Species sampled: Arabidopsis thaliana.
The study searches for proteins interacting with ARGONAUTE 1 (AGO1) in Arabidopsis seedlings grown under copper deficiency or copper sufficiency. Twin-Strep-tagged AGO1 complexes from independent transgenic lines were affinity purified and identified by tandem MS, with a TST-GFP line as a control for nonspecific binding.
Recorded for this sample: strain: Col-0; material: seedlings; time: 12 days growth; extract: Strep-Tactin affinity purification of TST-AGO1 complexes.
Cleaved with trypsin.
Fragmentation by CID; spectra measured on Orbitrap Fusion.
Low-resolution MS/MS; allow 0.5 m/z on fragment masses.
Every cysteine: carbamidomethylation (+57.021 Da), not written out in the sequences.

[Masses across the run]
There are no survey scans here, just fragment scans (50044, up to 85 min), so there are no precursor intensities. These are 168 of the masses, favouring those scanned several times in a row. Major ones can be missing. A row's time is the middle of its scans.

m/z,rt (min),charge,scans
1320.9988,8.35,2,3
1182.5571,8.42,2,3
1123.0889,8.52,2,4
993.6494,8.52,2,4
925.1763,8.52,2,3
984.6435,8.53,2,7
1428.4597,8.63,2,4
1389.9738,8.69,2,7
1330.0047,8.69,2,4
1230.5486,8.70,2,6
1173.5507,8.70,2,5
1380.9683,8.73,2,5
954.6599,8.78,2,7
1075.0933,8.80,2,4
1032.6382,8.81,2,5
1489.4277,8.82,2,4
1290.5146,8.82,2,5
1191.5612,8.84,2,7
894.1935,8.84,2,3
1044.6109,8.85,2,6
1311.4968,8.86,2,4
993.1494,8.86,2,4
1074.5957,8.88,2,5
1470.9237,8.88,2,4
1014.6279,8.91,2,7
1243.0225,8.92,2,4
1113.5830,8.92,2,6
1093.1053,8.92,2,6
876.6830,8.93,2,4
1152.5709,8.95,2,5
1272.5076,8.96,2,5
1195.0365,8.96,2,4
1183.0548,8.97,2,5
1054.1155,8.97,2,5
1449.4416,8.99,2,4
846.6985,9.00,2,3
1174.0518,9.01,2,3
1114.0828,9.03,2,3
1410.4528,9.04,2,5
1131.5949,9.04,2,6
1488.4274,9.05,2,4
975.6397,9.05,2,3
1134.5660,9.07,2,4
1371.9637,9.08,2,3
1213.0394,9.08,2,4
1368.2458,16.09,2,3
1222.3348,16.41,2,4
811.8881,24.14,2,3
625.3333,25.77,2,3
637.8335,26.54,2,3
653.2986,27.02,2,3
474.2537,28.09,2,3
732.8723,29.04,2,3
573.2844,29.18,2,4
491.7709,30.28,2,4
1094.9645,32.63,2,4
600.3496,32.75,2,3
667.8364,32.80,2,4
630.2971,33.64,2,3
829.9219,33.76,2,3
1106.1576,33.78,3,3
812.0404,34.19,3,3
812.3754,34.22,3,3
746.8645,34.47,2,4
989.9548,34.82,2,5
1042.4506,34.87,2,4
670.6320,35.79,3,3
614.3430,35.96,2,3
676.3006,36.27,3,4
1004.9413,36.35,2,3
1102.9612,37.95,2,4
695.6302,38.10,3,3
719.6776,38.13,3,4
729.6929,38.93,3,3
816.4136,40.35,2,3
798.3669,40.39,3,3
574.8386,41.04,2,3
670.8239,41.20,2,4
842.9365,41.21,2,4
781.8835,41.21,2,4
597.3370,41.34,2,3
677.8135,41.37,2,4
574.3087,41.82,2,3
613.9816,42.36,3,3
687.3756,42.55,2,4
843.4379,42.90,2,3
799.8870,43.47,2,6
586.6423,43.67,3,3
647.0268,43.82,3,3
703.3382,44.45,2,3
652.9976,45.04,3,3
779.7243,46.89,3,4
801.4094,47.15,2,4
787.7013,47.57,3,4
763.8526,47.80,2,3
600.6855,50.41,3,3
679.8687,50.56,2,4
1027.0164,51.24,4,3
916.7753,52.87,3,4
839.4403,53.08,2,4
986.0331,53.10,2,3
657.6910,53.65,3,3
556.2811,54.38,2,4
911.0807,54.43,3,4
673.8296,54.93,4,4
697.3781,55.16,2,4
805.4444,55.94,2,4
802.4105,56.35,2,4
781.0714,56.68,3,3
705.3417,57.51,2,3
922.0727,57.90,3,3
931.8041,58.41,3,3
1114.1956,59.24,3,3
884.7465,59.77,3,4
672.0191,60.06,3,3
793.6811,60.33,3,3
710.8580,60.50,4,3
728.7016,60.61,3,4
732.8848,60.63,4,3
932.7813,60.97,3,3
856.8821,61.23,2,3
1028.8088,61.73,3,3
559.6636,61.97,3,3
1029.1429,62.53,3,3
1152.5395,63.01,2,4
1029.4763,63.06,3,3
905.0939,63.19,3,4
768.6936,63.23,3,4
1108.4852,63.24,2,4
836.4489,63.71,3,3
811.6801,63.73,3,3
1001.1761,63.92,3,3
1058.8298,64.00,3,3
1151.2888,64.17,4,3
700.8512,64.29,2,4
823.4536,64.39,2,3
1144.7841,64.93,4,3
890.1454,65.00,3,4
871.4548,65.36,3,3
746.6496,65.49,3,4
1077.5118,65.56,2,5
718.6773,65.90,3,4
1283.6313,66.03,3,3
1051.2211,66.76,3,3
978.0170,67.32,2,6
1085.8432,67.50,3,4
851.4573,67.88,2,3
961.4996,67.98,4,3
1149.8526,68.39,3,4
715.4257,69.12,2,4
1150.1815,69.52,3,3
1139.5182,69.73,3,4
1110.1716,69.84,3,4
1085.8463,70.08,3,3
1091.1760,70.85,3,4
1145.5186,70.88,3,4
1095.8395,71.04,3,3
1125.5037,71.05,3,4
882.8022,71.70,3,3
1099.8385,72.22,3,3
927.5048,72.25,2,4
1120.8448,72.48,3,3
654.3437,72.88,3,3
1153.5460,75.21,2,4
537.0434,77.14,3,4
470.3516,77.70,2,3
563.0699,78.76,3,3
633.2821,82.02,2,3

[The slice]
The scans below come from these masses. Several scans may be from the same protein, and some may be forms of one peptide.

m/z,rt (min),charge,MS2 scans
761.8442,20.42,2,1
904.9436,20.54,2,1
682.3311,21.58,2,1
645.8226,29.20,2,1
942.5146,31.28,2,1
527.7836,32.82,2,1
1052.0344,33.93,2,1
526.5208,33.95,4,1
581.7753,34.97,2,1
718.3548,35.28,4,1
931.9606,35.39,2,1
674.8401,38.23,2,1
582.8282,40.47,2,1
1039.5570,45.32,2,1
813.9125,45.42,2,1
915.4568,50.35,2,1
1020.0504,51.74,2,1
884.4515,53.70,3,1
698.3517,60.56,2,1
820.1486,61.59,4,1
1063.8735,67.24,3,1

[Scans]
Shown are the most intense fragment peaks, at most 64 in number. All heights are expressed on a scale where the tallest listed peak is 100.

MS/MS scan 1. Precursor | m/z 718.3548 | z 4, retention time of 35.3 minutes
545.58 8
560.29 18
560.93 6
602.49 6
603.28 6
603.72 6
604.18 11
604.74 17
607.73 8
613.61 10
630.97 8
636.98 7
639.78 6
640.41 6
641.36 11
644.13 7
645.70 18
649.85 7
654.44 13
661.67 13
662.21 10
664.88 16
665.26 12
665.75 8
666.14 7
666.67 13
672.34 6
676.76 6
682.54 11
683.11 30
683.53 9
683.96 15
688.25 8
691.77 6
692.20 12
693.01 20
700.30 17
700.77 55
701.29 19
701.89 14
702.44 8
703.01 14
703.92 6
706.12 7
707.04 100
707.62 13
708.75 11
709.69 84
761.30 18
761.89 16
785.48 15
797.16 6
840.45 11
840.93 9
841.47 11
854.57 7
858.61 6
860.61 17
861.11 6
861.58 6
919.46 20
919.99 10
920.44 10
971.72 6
Interpretation: GSFPKPSGFGAGTSAPRPQSNDSHQLSR
Confidence: fairly confident
Source protein: Chorismate synthase (CBE1, Q56YR0)
What each peak is: 640.41 = y(5), 840.45 = y(15)²⁺, 919.46 = y(17)²⁺, 701.29 = b(7), 639.78 = b(14)²⁺

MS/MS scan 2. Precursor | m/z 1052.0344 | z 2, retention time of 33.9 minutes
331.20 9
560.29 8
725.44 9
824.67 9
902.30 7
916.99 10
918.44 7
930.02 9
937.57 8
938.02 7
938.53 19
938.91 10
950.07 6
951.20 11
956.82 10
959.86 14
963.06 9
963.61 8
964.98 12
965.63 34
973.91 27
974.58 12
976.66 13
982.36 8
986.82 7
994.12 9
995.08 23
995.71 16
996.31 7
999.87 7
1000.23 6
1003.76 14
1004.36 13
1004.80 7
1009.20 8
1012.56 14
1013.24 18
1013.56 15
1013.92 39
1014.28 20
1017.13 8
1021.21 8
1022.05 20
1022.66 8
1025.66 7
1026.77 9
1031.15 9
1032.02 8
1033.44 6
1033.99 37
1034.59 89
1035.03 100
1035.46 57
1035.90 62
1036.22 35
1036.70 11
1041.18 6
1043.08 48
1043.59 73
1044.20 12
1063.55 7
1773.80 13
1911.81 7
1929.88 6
Interpretation: LNREPDVYSNTGPITDRR
Confidence: fairly confident
Source protein: Protein PAT1 homolog (PAT1, Q0WPK4)
What each peak is: 331.20 = y(2), 938.53 = y(16)²⁺, 995.71 = y(17)²⁺, 725.44 = b(6), 824.67 = b(7), 964.98 = b(17)²⁺, 1012.56 = y(9)-NH3, 1911.81 = b(17)-NH3, 1043.08 = precursor-H2O²⁺

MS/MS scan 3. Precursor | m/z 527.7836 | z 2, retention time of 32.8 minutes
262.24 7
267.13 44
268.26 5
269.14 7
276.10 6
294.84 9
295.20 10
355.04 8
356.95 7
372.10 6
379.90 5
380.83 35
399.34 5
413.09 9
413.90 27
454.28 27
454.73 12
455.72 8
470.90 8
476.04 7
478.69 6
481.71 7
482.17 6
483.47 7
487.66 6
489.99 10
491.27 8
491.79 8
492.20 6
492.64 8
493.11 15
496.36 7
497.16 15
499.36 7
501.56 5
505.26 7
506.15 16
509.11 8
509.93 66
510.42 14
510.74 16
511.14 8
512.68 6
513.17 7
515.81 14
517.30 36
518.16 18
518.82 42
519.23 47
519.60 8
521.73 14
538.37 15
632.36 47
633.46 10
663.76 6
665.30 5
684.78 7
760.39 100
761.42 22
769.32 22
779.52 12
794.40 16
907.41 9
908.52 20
Interpretation: FFKDQLEK
Confidence: confident
Source protein: UDP-glucosyl transferase 73B2 (UGT73B2, Q94C57) (or a close relative)
What each peak is: 276.10 = y(2), 517.30 = y(4), 632.36 = y(5), 760.39 = y(6), 380.83 = y(6)²⁺, 907.41 = y(7), 454.28 = y(7)²⁺, 295.20 = b(2), 538.37 = b(4), 779.52 = b(6), 908.52 = b(7), 499.36 = y(4)-H2O, 267.13 = a(2), 519.23 = precursor-H2O²⁺, 633.46 = y(5) M+1

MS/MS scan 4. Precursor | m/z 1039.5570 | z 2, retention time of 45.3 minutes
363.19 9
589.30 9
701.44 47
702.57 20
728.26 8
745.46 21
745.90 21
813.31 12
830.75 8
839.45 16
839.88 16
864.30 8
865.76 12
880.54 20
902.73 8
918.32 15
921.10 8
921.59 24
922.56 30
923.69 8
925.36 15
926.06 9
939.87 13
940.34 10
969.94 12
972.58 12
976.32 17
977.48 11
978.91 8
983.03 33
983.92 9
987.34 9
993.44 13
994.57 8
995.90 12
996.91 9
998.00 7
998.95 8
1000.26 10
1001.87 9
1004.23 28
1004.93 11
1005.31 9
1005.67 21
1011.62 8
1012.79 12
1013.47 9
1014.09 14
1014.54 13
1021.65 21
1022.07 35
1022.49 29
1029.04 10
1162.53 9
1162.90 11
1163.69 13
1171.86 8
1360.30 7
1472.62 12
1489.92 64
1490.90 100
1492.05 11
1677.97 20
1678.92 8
Interpretation: LSSISTPTEIQGYPIKSEK
Confidence: confident
Source protein: Chorismate synthase (CBE1, Q56YR0)
What each peak is: 363.19 = y(3), 701.44 = y(6), 921.59 = y(8), 1162.90 = y(10), 1489.92 = y(13), 745.46 = y(13)²⁺, 1677.97 = y(15), 839.45 = y(15)²⁺, 939.87 = y(17)²⁺, 983.03 = y(18)²⁺, 589.30 = b(6), 830.75 = y(15)-H2O²⁺, 1011.62 = b(10)-H2O, 702.57 = y(6) M+1, 1678.92 = y(15) M+1

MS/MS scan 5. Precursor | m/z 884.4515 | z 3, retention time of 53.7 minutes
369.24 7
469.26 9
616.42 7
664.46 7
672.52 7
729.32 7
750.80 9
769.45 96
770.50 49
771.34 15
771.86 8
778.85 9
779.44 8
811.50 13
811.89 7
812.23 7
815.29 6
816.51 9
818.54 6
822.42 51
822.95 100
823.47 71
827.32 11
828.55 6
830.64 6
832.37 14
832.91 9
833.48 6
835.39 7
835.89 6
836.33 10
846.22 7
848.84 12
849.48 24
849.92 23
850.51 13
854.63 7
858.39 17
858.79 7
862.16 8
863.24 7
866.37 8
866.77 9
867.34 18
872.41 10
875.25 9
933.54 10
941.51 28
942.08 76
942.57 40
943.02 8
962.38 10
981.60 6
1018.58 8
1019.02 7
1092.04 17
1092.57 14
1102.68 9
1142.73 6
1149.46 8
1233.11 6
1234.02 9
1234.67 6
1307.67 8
Interpretation: FAHLFLEEDN[Deamidated]KPVEVLPSSEPPR
Confidence: leaning
Source protein: Chorismate synthase (CBE1, Q56YR0), if the peptide is right
What each peak is: 369.24 = y(3), 672.52 = y(6), 769.45 = y(7), 832.91 = y(15)²⁺, 962.38 = y(17)²⁺, 1018.58 = y(18)²⁺, 1092.04 = y(19)²⁺, 469.26 = b(4), 616.42 = b(5), 729.32 = b(6), 858.39 = b(7), 1102.68 = b(9), 836.33 = b(14)²⁺, 942.08 = b(16)²⁺, 664.46 = b(11)-H2O²⁺, 770.50 = y(7) M+1

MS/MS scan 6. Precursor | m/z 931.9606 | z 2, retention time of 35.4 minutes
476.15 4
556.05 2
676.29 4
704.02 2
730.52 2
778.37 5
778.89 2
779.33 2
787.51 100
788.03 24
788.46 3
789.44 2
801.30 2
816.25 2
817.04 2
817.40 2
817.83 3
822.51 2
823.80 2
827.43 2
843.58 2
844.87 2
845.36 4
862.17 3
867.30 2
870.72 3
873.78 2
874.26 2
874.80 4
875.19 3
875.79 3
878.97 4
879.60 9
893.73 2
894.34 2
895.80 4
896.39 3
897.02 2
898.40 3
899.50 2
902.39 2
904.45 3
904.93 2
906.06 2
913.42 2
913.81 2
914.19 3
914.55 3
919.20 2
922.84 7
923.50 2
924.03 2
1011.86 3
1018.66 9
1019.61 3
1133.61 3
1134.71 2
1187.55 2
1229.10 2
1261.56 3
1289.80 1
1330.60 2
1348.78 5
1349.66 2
Interpretation: SSDPKSQDTQLLSATER
Confidence: confident
Source protein: Chorismate synthase (CBE1, Q56YR0)
What each peak is: 476.15 = y(4), 676.29 = y(6), 1018.66 = y(9), 1133.61 = y(10), 1261.56 = y(11), 1348.78 = y(12), 787.51 = y(14)²⁺, 845.36 = b(8), 1187.55 = b(11), 879.60 = y(16)-H2O²⁺, 827.43 = b(8)-H2O, 1019.61 = y(9) M+1, 1134.71 = y(10) M+1, 1349.66 = y(12) M+1

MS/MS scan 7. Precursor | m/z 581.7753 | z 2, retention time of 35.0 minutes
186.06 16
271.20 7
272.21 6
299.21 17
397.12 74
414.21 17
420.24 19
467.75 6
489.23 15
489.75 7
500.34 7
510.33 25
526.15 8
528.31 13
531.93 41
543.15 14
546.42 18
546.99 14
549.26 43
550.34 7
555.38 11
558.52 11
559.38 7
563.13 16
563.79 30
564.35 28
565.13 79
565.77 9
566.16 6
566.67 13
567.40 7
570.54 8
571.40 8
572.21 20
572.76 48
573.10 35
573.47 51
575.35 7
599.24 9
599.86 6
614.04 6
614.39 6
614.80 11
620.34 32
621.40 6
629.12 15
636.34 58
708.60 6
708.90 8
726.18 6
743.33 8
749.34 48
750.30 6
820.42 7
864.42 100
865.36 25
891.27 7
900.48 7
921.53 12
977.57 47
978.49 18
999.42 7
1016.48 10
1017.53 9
Interpretation: ANIDEAECLK
Confidence: confident
Source protein: UDP-glucosyl transferase 73B2 (UGT73B2, Q94C57)
What each peak is: 420.24 = y(3), 549.26 = y(4), 620.34 = y(5), 749.34 = y(6), 864.42 = y(7), 977.57 = y(8), 489.23 = y(8)²⁺, 546.42 = y(9)²⁺, 186.06 = b(2), 299.21 = b(3), 414.21 = b(4), 543.15 = b(5), 614.39 = b(6), 743.33 = b(7), 1016.48 = b(9), 397.12 = b(4)-NH3, 526.15 = b(5)-NH3, 999.42 = b(9)-NH3, 271.20 = a(3), 572.76 = precursor-H2O²⁺, 550.34 = y(4) M+1, 621.40 = y(5) M+1, 750.30 = y(6) M+1, 865.36 = y(7) M+1, 978.49 = y(8) M+1

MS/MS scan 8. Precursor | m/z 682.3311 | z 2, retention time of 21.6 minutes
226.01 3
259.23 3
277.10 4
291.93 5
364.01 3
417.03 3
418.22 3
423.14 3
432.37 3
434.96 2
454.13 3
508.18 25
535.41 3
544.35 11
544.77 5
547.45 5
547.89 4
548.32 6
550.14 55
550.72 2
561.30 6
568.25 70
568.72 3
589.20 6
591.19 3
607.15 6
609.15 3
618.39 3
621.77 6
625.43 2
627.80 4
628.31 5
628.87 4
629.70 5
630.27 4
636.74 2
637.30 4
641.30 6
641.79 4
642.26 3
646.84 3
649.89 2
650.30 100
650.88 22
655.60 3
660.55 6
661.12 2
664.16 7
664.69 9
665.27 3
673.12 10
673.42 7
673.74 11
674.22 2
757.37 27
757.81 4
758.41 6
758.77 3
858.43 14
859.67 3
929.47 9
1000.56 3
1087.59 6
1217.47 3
Interpretation: M[Oxidation]ESAATPVEREK
Confidence: confident
Source protein: ADP-ribosylation factor GTPase-activating protein AGD5 (AGD5, Q9FL69)
What each peak is: 432.37 = y(3), 561.30 = y(4), 757.37 = y(6), 858.43 = y(7), 929.47 = y(8), 1000.56 = y(9), 1087.59 = y(10), 544.35 = y(10)²⁺, 277.10 = b(2), 364.01 = b(3), 607.15 = b(6), 1217.47 = b(11), 417.03 = b(4)-H2O, 589.20 = b(6)-H2O, 673.12 = precursor-H2O²⁺

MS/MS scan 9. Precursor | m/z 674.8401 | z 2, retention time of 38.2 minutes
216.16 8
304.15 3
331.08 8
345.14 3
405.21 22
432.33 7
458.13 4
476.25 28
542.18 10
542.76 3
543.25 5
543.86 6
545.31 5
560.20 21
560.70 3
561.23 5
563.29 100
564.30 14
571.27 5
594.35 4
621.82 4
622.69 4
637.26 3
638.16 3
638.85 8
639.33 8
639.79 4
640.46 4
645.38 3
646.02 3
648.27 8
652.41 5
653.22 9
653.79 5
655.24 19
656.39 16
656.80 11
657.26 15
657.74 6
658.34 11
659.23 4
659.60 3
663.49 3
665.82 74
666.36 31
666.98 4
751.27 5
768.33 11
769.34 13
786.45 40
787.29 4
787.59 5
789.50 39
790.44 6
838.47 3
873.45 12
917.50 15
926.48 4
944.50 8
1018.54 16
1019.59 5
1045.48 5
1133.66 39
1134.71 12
Relative to scan 6, the neutral mass is about 514.24 Da lighter. The peaks in common include scan 6's y(4), y(9) and y(10). Moved by the same mass: that scan's b(8) to 331.08 (b(3) here).
Interpretation: SQDTQLLSATER
Confidence: confident
Source protein: Chorismate synthase (CBE1, Q56YR0)
What each peak is: 304.15 = y(2), 405.21 = y(3), 476.25 = y(4), 563.29 = y(5), 789.50 = y(7), 917.50 = y(8), 1018.54 = y(9), 1133.66 = y(10), 216.16 = b(2), 331.08 = b(3), 560.20 = b(5), 786.45 = b(7), 873.45 = b(8), 944.50 = b(9), 1045.48 = b(10), 545.31 = y(5)-H2O, 542.18 = b(5)-H2O, 655.24 = b(6)-H2O, 768.33 = b(7)-H2O, 769.34 = b(7)-NH3, 926.48 = b(9)-H2O, 665.82 = precursor-H2O²⁺, 564.30 = y(5) M+1, 787.29 = b(7) M+1, 790.44 = y(7) M+1, 1019.59 = y(9) M+1, 1134.71 = y(10) M+1

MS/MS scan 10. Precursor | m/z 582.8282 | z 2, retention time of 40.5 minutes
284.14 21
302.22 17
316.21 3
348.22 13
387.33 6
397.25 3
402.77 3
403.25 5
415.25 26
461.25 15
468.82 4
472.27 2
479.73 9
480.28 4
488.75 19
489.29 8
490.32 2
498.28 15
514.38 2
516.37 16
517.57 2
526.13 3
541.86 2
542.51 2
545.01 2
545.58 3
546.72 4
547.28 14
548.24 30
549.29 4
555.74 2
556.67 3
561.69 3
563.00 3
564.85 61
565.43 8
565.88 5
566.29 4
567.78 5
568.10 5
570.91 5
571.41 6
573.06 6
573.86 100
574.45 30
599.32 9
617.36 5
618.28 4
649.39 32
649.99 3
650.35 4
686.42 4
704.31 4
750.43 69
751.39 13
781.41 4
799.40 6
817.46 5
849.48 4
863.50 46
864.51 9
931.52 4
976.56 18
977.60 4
Interpretation: STILTTSLNSK
Confidence: confident
Source protein: UDP-glucosyl transferase 73B2 (UGT73B2, Q94C57)
What each peak is: 348.22 = y(3), 461.25 = y(4), 548.24 = y(5), 649.39 = y(6), 750.43 = y(7), 863.50 = y(8), 976.56 = y(9), 488.75 = y(9)²⁺, 302.22 = b(3), 415.25 = b(4), 516.37 = b(5), 617.36 = b(6), 704.31 = b(7), 817.46 = b(8), 931.52 = b(9), 284.14 = b(3)-H2O, 397.25 = b(4)-H2O, 498.28 = b(5)-H2O, 599.32 = b(6)-H2O, 686.42 = b(7)-H2O, 799.40 = b(8)-H2O, 387.33 = a(4), 573.86 = precursor-H2O²⁺, 517.57 = b(5) M+1, 549.29 = y(5) M+1, 751.39 = y(7) M+1, 864.51 = y(8) M+1, 977.60 = y(9) M+1

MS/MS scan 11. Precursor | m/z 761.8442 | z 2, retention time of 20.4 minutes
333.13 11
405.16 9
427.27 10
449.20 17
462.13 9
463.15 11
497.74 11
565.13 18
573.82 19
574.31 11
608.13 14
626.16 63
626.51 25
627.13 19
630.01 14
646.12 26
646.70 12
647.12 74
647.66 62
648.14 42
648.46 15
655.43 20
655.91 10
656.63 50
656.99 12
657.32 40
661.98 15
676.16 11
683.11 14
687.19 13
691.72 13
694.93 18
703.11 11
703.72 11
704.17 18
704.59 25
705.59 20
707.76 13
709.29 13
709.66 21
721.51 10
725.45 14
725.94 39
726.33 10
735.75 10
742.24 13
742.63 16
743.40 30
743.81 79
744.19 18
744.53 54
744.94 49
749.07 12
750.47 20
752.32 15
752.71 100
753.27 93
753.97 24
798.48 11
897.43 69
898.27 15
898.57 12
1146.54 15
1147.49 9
Interpretation: GRYPNHGDNYSSR
Confidence: fairly confident
Source protein: CCHC-type domain-containing protein (C24_LOCUS16492, A0A5S9XNB9)
What each peak is: 626.16 = y(5), 798.48 = y(7), 1146.54 = y(10), 573.82 = y(10)²⁺, 655.43 = y(11)²⁺, 725.45 = b(6), 897.43 = b(8), 752.71 = precursor-H2O²⁺, 898.27 = b(8) M+1, 1147.49 = y(10) M+1

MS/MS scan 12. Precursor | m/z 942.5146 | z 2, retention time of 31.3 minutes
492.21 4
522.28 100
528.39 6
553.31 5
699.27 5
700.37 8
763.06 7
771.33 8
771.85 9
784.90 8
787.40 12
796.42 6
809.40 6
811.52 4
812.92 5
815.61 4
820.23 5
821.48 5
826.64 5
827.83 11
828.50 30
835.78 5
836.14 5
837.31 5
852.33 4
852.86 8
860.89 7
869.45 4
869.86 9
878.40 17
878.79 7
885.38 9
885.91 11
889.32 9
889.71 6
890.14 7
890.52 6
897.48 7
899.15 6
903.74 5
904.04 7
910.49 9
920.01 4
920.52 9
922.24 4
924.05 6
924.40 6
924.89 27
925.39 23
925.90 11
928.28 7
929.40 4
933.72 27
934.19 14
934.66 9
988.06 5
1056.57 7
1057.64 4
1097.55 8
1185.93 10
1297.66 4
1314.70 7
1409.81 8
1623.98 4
Interpretation: NVEKVEEIRSPQTINK
Confidence: confident
Source protein: Chorismate synthase (CBE1, Q56YR0)
What each peak is: 700.37 = y(6), 787.40 = y(7), 1056.57 = y(9), 1185.93 = y(10), 1314.70 = y(11), 771.85 = y(13)²⁺, 836.14 = y(14)²⁺, 885.91 = y(15)²⁺, 699.27 = b(6), 828.50 = b(7), 1097.55 = b(9), 1409.81 = b(12), 1623.98 = b(14), 869.86 = b(15)²⁺, 925.39 = y(8)-H2O, 1297.66 = y(11)-NH3, 553.31 = b(5)-NH3, 811.52 = b(7)-NH3, 924.40 = b(8)-NH3, 933.72 = precursor-H2O²⁺, 1057.64 = y(9) M+1

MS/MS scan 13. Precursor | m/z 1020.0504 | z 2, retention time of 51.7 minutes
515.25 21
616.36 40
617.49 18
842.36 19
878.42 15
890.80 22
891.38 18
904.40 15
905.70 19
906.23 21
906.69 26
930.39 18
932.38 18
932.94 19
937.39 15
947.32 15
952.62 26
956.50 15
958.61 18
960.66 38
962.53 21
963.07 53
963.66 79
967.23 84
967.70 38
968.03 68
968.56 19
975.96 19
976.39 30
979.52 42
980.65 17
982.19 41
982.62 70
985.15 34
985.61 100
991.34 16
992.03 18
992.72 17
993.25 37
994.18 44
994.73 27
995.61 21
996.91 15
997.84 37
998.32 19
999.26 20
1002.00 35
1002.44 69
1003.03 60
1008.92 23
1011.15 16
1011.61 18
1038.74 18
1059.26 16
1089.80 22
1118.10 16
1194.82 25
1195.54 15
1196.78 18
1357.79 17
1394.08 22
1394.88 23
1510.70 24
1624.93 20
Interpretation: KTSVDDQASQHLLSLLQR
Confidence: fairly confident
Source protein: Chorismate synthase (CBE1, Q56YR0)
What each peak is: 616.36 = y(5), 842.36 = y(7), 979.52 = y(8), 1194.82 = y(10), 905.70 = y(16)²⁺, 932.38 = b(9), 1510.70 = b(14), 962.53 = y(8)-NH3, 1011.15 = precursor-H2O²⁺, 617.49 = y(5) M+1, 980.65 = y(8) M+1

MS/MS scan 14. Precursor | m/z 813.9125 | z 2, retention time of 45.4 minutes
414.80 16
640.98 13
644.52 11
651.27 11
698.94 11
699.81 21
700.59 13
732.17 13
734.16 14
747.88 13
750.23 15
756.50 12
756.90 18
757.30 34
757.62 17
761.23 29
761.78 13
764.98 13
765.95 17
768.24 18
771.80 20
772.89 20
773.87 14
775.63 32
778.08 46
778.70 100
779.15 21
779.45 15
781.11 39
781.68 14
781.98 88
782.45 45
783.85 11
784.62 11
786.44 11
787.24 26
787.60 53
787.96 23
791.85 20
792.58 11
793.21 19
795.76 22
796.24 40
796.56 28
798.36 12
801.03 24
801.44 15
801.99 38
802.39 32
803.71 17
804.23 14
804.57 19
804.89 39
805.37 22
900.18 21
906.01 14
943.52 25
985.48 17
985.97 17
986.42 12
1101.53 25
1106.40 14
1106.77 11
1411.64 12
Interpretation: SKYM[Oxidation]SAGEIENILR
Confidence: fairly confident
Source protein: Protein PAT1 homolog (PAT1, Q0WPK4)
What each peak is: 644.52 = y(5), 757.30 = y(6), 943.52 = y(8), 1101.53 = y(10), 1411.64 = y(12), 804.89 = precursor-H2O²⁺

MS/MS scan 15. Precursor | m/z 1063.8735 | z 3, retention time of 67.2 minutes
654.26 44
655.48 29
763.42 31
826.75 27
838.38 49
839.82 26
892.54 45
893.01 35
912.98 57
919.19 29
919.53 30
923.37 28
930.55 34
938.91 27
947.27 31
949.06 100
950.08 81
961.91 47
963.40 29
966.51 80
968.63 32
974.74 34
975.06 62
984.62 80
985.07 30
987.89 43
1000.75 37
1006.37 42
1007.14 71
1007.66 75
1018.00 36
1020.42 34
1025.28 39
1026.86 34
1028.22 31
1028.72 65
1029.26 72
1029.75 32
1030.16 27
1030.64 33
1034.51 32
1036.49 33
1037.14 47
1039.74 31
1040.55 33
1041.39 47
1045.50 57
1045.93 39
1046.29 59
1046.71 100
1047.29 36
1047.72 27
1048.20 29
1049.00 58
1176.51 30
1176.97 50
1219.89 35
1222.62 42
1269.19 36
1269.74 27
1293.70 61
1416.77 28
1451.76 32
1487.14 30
Interpretation: TNIVSPFAMHQQQVAMLAQQQALYMAAAK
Confidence: fairly confident
Source protein: ADP-ribosylation factor GTPase-activating protein AGD5 (AGD5, Q9FL69)
What each peak is: 654.26 = y(6), 838.38 = y(8), 966.51 = y(9), 1222.62 = y(11), 1293.70 = y(12), 1046.71 = y(19)²⁺, 826.75 = b(15)²⁺, 949.06 = b(17)²⁺, 984.62 = b(18)²⁺, 1049.00 = b(19)²⁺, 1176.51 = b(21)²⁺, 1487.14 = b(27)²⁺, 892.54 = b(16)²⁺ or y(24)³⁺

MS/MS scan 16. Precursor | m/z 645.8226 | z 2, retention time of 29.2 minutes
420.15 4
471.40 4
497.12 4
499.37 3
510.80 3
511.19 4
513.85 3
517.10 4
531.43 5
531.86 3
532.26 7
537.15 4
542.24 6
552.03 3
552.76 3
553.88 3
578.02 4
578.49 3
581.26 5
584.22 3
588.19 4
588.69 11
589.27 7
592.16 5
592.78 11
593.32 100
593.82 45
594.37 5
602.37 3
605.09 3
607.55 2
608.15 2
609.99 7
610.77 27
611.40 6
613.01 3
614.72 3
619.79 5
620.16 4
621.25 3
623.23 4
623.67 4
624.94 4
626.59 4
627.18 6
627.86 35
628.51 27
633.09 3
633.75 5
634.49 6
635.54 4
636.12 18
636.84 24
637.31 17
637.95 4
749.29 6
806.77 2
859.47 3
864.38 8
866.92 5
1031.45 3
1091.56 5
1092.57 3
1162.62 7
Against scan 7, the neutral mass is about 128.09 Da heavier. The peaks in common include that scan's y(3), y(6) and y(7). Moved by the same mass: that scan's b(4) to 542.24 (b(5) here).
Interpretation: KANIDEAECLK
Confidence: fairly confident
Source protein: UDP-glucosyl transferase 73B2 (UGT73B2, Q94C57)
What each peak is: 420.15 = y(3), 749.29 = y(6), 864.38 = y(7), 1091.56 = y(9), 1162.62 = y(10), 542.24 = b(5), 1031.45 = b(9), 532.26 = y(4)-NH3, 602.37 = y(5)-H2O, 636.84 = precursor-H2O²⁺, 1092.57 = y(9) M+1

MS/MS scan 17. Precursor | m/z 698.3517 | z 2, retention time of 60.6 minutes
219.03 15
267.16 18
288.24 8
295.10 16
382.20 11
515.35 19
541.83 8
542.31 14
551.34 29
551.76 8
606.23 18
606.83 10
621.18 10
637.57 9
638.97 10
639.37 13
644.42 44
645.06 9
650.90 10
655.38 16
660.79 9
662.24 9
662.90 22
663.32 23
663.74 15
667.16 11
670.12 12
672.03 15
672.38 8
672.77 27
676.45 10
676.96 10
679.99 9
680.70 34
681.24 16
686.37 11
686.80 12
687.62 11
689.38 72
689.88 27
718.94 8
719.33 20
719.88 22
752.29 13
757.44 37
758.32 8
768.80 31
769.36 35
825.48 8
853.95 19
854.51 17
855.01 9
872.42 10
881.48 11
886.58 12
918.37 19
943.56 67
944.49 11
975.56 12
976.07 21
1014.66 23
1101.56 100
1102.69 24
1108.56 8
Relative to scan 14, this peptide measures about 231.12 Da lighter. Shared peaks include that scan's y(5), y(6), y(8) and y(10).
Interpretation: YMSAGEIENILR
Confidence: confident
Source protein: Protein PAT1 homolog (PAT1, Q0WPK4)
What each peak is: 288.24 = y(2), 515.35 = y(4), 644.42 = y(5), 757.44 = y(6), 886.58 = y(7), 943.56 = y(8), 1014.66 = y(9), 1101.56 = y(10), 551.34 = y(10)²⁺, 295.10 = b(2), 382.20 = b(3), 639.37 = b(6), 752.29 = b(7), 881.48 = b(8), 1108.56 = b(10), 621.18 = b(6)-H2O, 267.16 = a(2), 689.38 = precursor-H2O²⁺, 758.32 = y(6) M+1, 944.49 = y(8) M+1, 1102.69 = y(10) M+1

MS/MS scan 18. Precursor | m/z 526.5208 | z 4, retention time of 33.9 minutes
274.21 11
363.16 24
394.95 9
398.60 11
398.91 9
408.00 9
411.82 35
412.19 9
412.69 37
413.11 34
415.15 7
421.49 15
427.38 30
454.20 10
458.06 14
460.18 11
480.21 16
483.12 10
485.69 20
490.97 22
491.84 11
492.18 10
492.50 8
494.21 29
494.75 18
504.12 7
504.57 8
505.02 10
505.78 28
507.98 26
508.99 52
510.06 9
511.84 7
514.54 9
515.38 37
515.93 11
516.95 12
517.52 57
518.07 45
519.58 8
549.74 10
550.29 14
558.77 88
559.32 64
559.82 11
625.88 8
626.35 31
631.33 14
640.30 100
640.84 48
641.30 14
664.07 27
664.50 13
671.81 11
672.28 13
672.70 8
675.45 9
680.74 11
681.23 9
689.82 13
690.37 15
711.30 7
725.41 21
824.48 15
Interpretation: LNREPDVYSNTGPITDRR
Confidence: confident
Source protein: Protein PAT1 homolog (PAT1, Q0WPK4)
What each peak is: 515.38 = y(9)²⁺, 558.77 = y(10)²⁺, 640.30 = y(11)²⁺, 427.38 = y(11)³⁺, 689.82 = y(12)²⁺, 626.35 = y(16)³⁺, 725.41 = b(6), 363.16 = b(6)²⁺, 824.48 = b(7), 412.69 = b(7)²⁺, 494.21 = b(8)²⁺

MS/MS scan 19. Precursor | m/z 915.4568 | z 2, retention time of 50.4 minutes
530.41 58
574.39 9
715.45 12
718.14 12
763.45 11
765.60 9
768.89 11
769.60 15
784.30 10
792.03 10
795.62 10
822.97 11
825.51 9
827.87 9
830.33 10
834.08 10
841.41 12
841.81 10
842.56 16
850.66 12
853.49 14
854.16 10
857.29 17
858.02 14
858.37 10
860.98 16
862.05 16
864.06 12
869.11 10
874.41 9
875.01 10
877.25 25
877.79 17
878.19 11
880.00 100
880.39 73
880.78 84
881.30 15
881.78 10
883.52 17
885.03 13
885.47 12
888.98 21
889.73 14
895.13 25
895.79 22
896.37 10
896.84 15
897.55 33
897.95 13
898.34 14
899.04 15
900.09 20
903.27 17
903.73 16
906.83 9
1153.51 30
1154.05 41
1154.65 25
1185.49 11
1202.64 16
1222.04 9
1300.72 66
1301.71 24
Interpretation: [Gln->pyro-Glu]-QNVRFPQQGFDAGVQR
Confidence: fairly confident
Source protein: Protein PAT1 homolog (PAT1, Q0WPK4)
What each peak is: 530.41 = y(5), 1202.64 = y(11), 853.49 = b(7), 1300.72 = b(11), 825.51 = a(7), 906.83 = precursor-H2O²⁺, 1301.71 = b(11) M+1

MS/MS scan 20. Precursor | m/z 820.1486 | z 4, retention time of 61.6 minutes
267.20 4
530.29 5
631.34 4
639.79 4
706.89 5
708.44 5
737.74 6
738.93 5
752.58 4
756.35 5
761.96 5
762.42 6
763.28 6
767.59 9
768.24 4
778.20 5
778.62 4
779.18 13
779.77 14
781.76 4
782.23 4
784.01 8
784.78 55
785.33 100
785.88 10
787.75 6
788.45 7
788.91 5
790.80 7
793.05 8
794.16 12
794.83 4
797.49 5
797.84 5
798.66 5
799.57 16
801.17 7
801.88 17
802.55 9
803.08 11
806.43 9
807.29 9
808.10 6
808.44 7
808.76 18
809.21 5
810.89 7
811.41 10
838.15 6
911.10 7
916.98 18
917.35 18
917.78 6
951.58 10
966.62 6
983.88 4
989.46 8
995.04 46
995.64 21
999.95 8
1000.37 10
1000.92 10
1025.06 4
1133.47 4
Interpretation: YMSFPGSHNQEPEVAFNISDKLAALNSGPR as its M+1 isotope
Confidence: tentative
Source protein: Chorismate synthase (CBE1, Q56YR0), if the peptide is right
What each peak is: 530.29 = y(5), 785.33 = y(8), 801.88 = y(15)²⁺, 951.58 = y(18)²⁺, 1000.37 = y(19)²⁺, 995.04 = y(28)³⁺, 1025.06 = b(18)²⁺, 267.20 = a(2)

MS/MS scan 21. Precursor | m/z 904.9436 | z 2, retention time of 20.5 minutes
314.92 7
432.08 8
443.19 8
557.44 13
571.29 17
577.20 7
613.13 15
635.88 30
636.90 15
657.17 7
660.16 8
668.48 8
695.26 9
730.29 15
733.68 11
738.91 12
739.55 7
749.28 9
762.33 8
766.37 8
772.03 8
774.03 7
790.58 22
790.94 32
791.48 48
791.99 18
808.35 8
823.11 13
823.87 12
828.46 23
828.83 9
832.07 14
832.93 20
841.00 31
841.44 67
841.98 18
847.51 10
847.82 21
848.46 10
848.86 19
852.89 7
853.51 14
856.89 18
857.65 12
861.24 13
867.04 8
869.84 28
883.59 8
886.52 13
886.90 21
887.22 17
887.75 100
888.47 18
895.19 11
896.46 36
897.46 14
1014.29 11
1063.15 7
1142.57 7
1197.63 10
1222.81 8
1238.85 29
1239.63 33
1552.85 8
Interpretation: KQGEKPQTETSQYER
Confidence: fairly confident
Source protein: Chorismate synthase (CBE1, Q56YR0)
What each peak is: 1552.85 = y(13), 841.00 = y(14)²⁺, 443.19 = b(4), 571.29 = b(5), 668.48 = b(6), 577.20 = y(4)-H2O, 766.37 = y(6)-NH3, 739.55 = y(12)-H2O²⁺, 832.07 = y(14)-H2O²⁺, 1197.63 = b(11)-NH3

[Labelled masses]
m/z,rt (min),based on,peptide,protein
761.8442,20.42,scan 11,GRYPNHGDNYSSR,CCHC-type domain-containing protein (A0A5S9XNB9)
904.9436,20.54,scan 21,KQGEKPQTETSQYER,CBE1
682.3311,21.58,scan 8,M[Oxidation]ESAATPVEREK,AGD5
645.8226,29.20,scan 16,KANIDEAECLK,UGT73B2
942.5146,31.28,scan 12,NVEKVEEIRSPQTINK,CBE1
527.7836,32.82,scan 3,FFKDQLEK,UGT73B2 (or a close relative)
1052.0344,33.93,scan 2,LNREPDVYSNTGPITDRR,PAT1
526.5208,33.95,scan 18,LNREPDVYSNTGPITDRR,PAT1
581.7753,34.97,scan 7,ANIDEAECLK,UGT73B2
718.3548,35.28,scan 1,GSFPKPSGFGAGTSAPRPQSNDSHQLSR,CBE1
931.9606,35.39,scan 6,SSDPKSQDTQLLSATER,CBE1
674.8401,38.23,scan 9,SQDTQLLSATER,CBE1
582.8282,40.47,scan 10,STILTTSLNSK,UGT73B2
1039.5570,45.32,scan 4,LSSISTPTEIQGYPIKSEK,CBE1
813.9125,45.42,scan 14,SKYM[Oxidation]SAGEIENILR,PAT1
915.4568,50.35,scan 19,[Gln->pyro-Glu]-QNVRFPQQGFDAGVQR,PAT1
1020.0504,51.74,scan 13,KTSVDDQASQHLLSLLQR,CBE1
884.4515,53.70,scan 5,FAHLFLEEDN[Deamidated]KPVEVLPSSEPPR (uncertain),"CBE1, if the peptide is right"
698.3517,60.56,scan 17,YMSAGEIENILR,PAT1
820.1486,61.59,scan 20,YMSFPGSHNQEPEVAFNISDKLAALNSGPR as its M+1 isotope (only a guess),"CBE1, if the peptide is right"
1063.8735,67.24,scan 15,TNIVSPFAMHQQQVAMLAQQQALYMAAAK,AGD5

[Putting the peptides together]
- Scans 1, 4, 6, 9, 12, 13 and 21: 7 peptides of Chorismate synthase (CBE1, Q56YR0). These scans cover residues 154-181, 317-331, 404-422, 464-479 and 601-635 of its 991 residues. Scans 5 and 20 may belong here too.
- Scans 2, 14, 17, 18 and 19: 4 peptides of Protein PAT1 homolog (PAT1, Q0WPK4). These scans cover residues 95-112, 368-383 and 389-402 of its 793 residues.
- Scans 3, 7, 10 and 16: 4 peptides of UDP-glucosyl transferase 73B2 (UGT73B2, Q94C57). These scans cover residues 40-50, 113-120 and 271-281 of its 483 residues. 1 of the peptides could also come from a close relative.
- Scans 8 and 15: 2 peptides of ADP-ribosylation factor GTPase-activating protein AGD5 (AGD5, Q9FL69). These scans cover residues 201-212 and 323-351 of its 483 residues.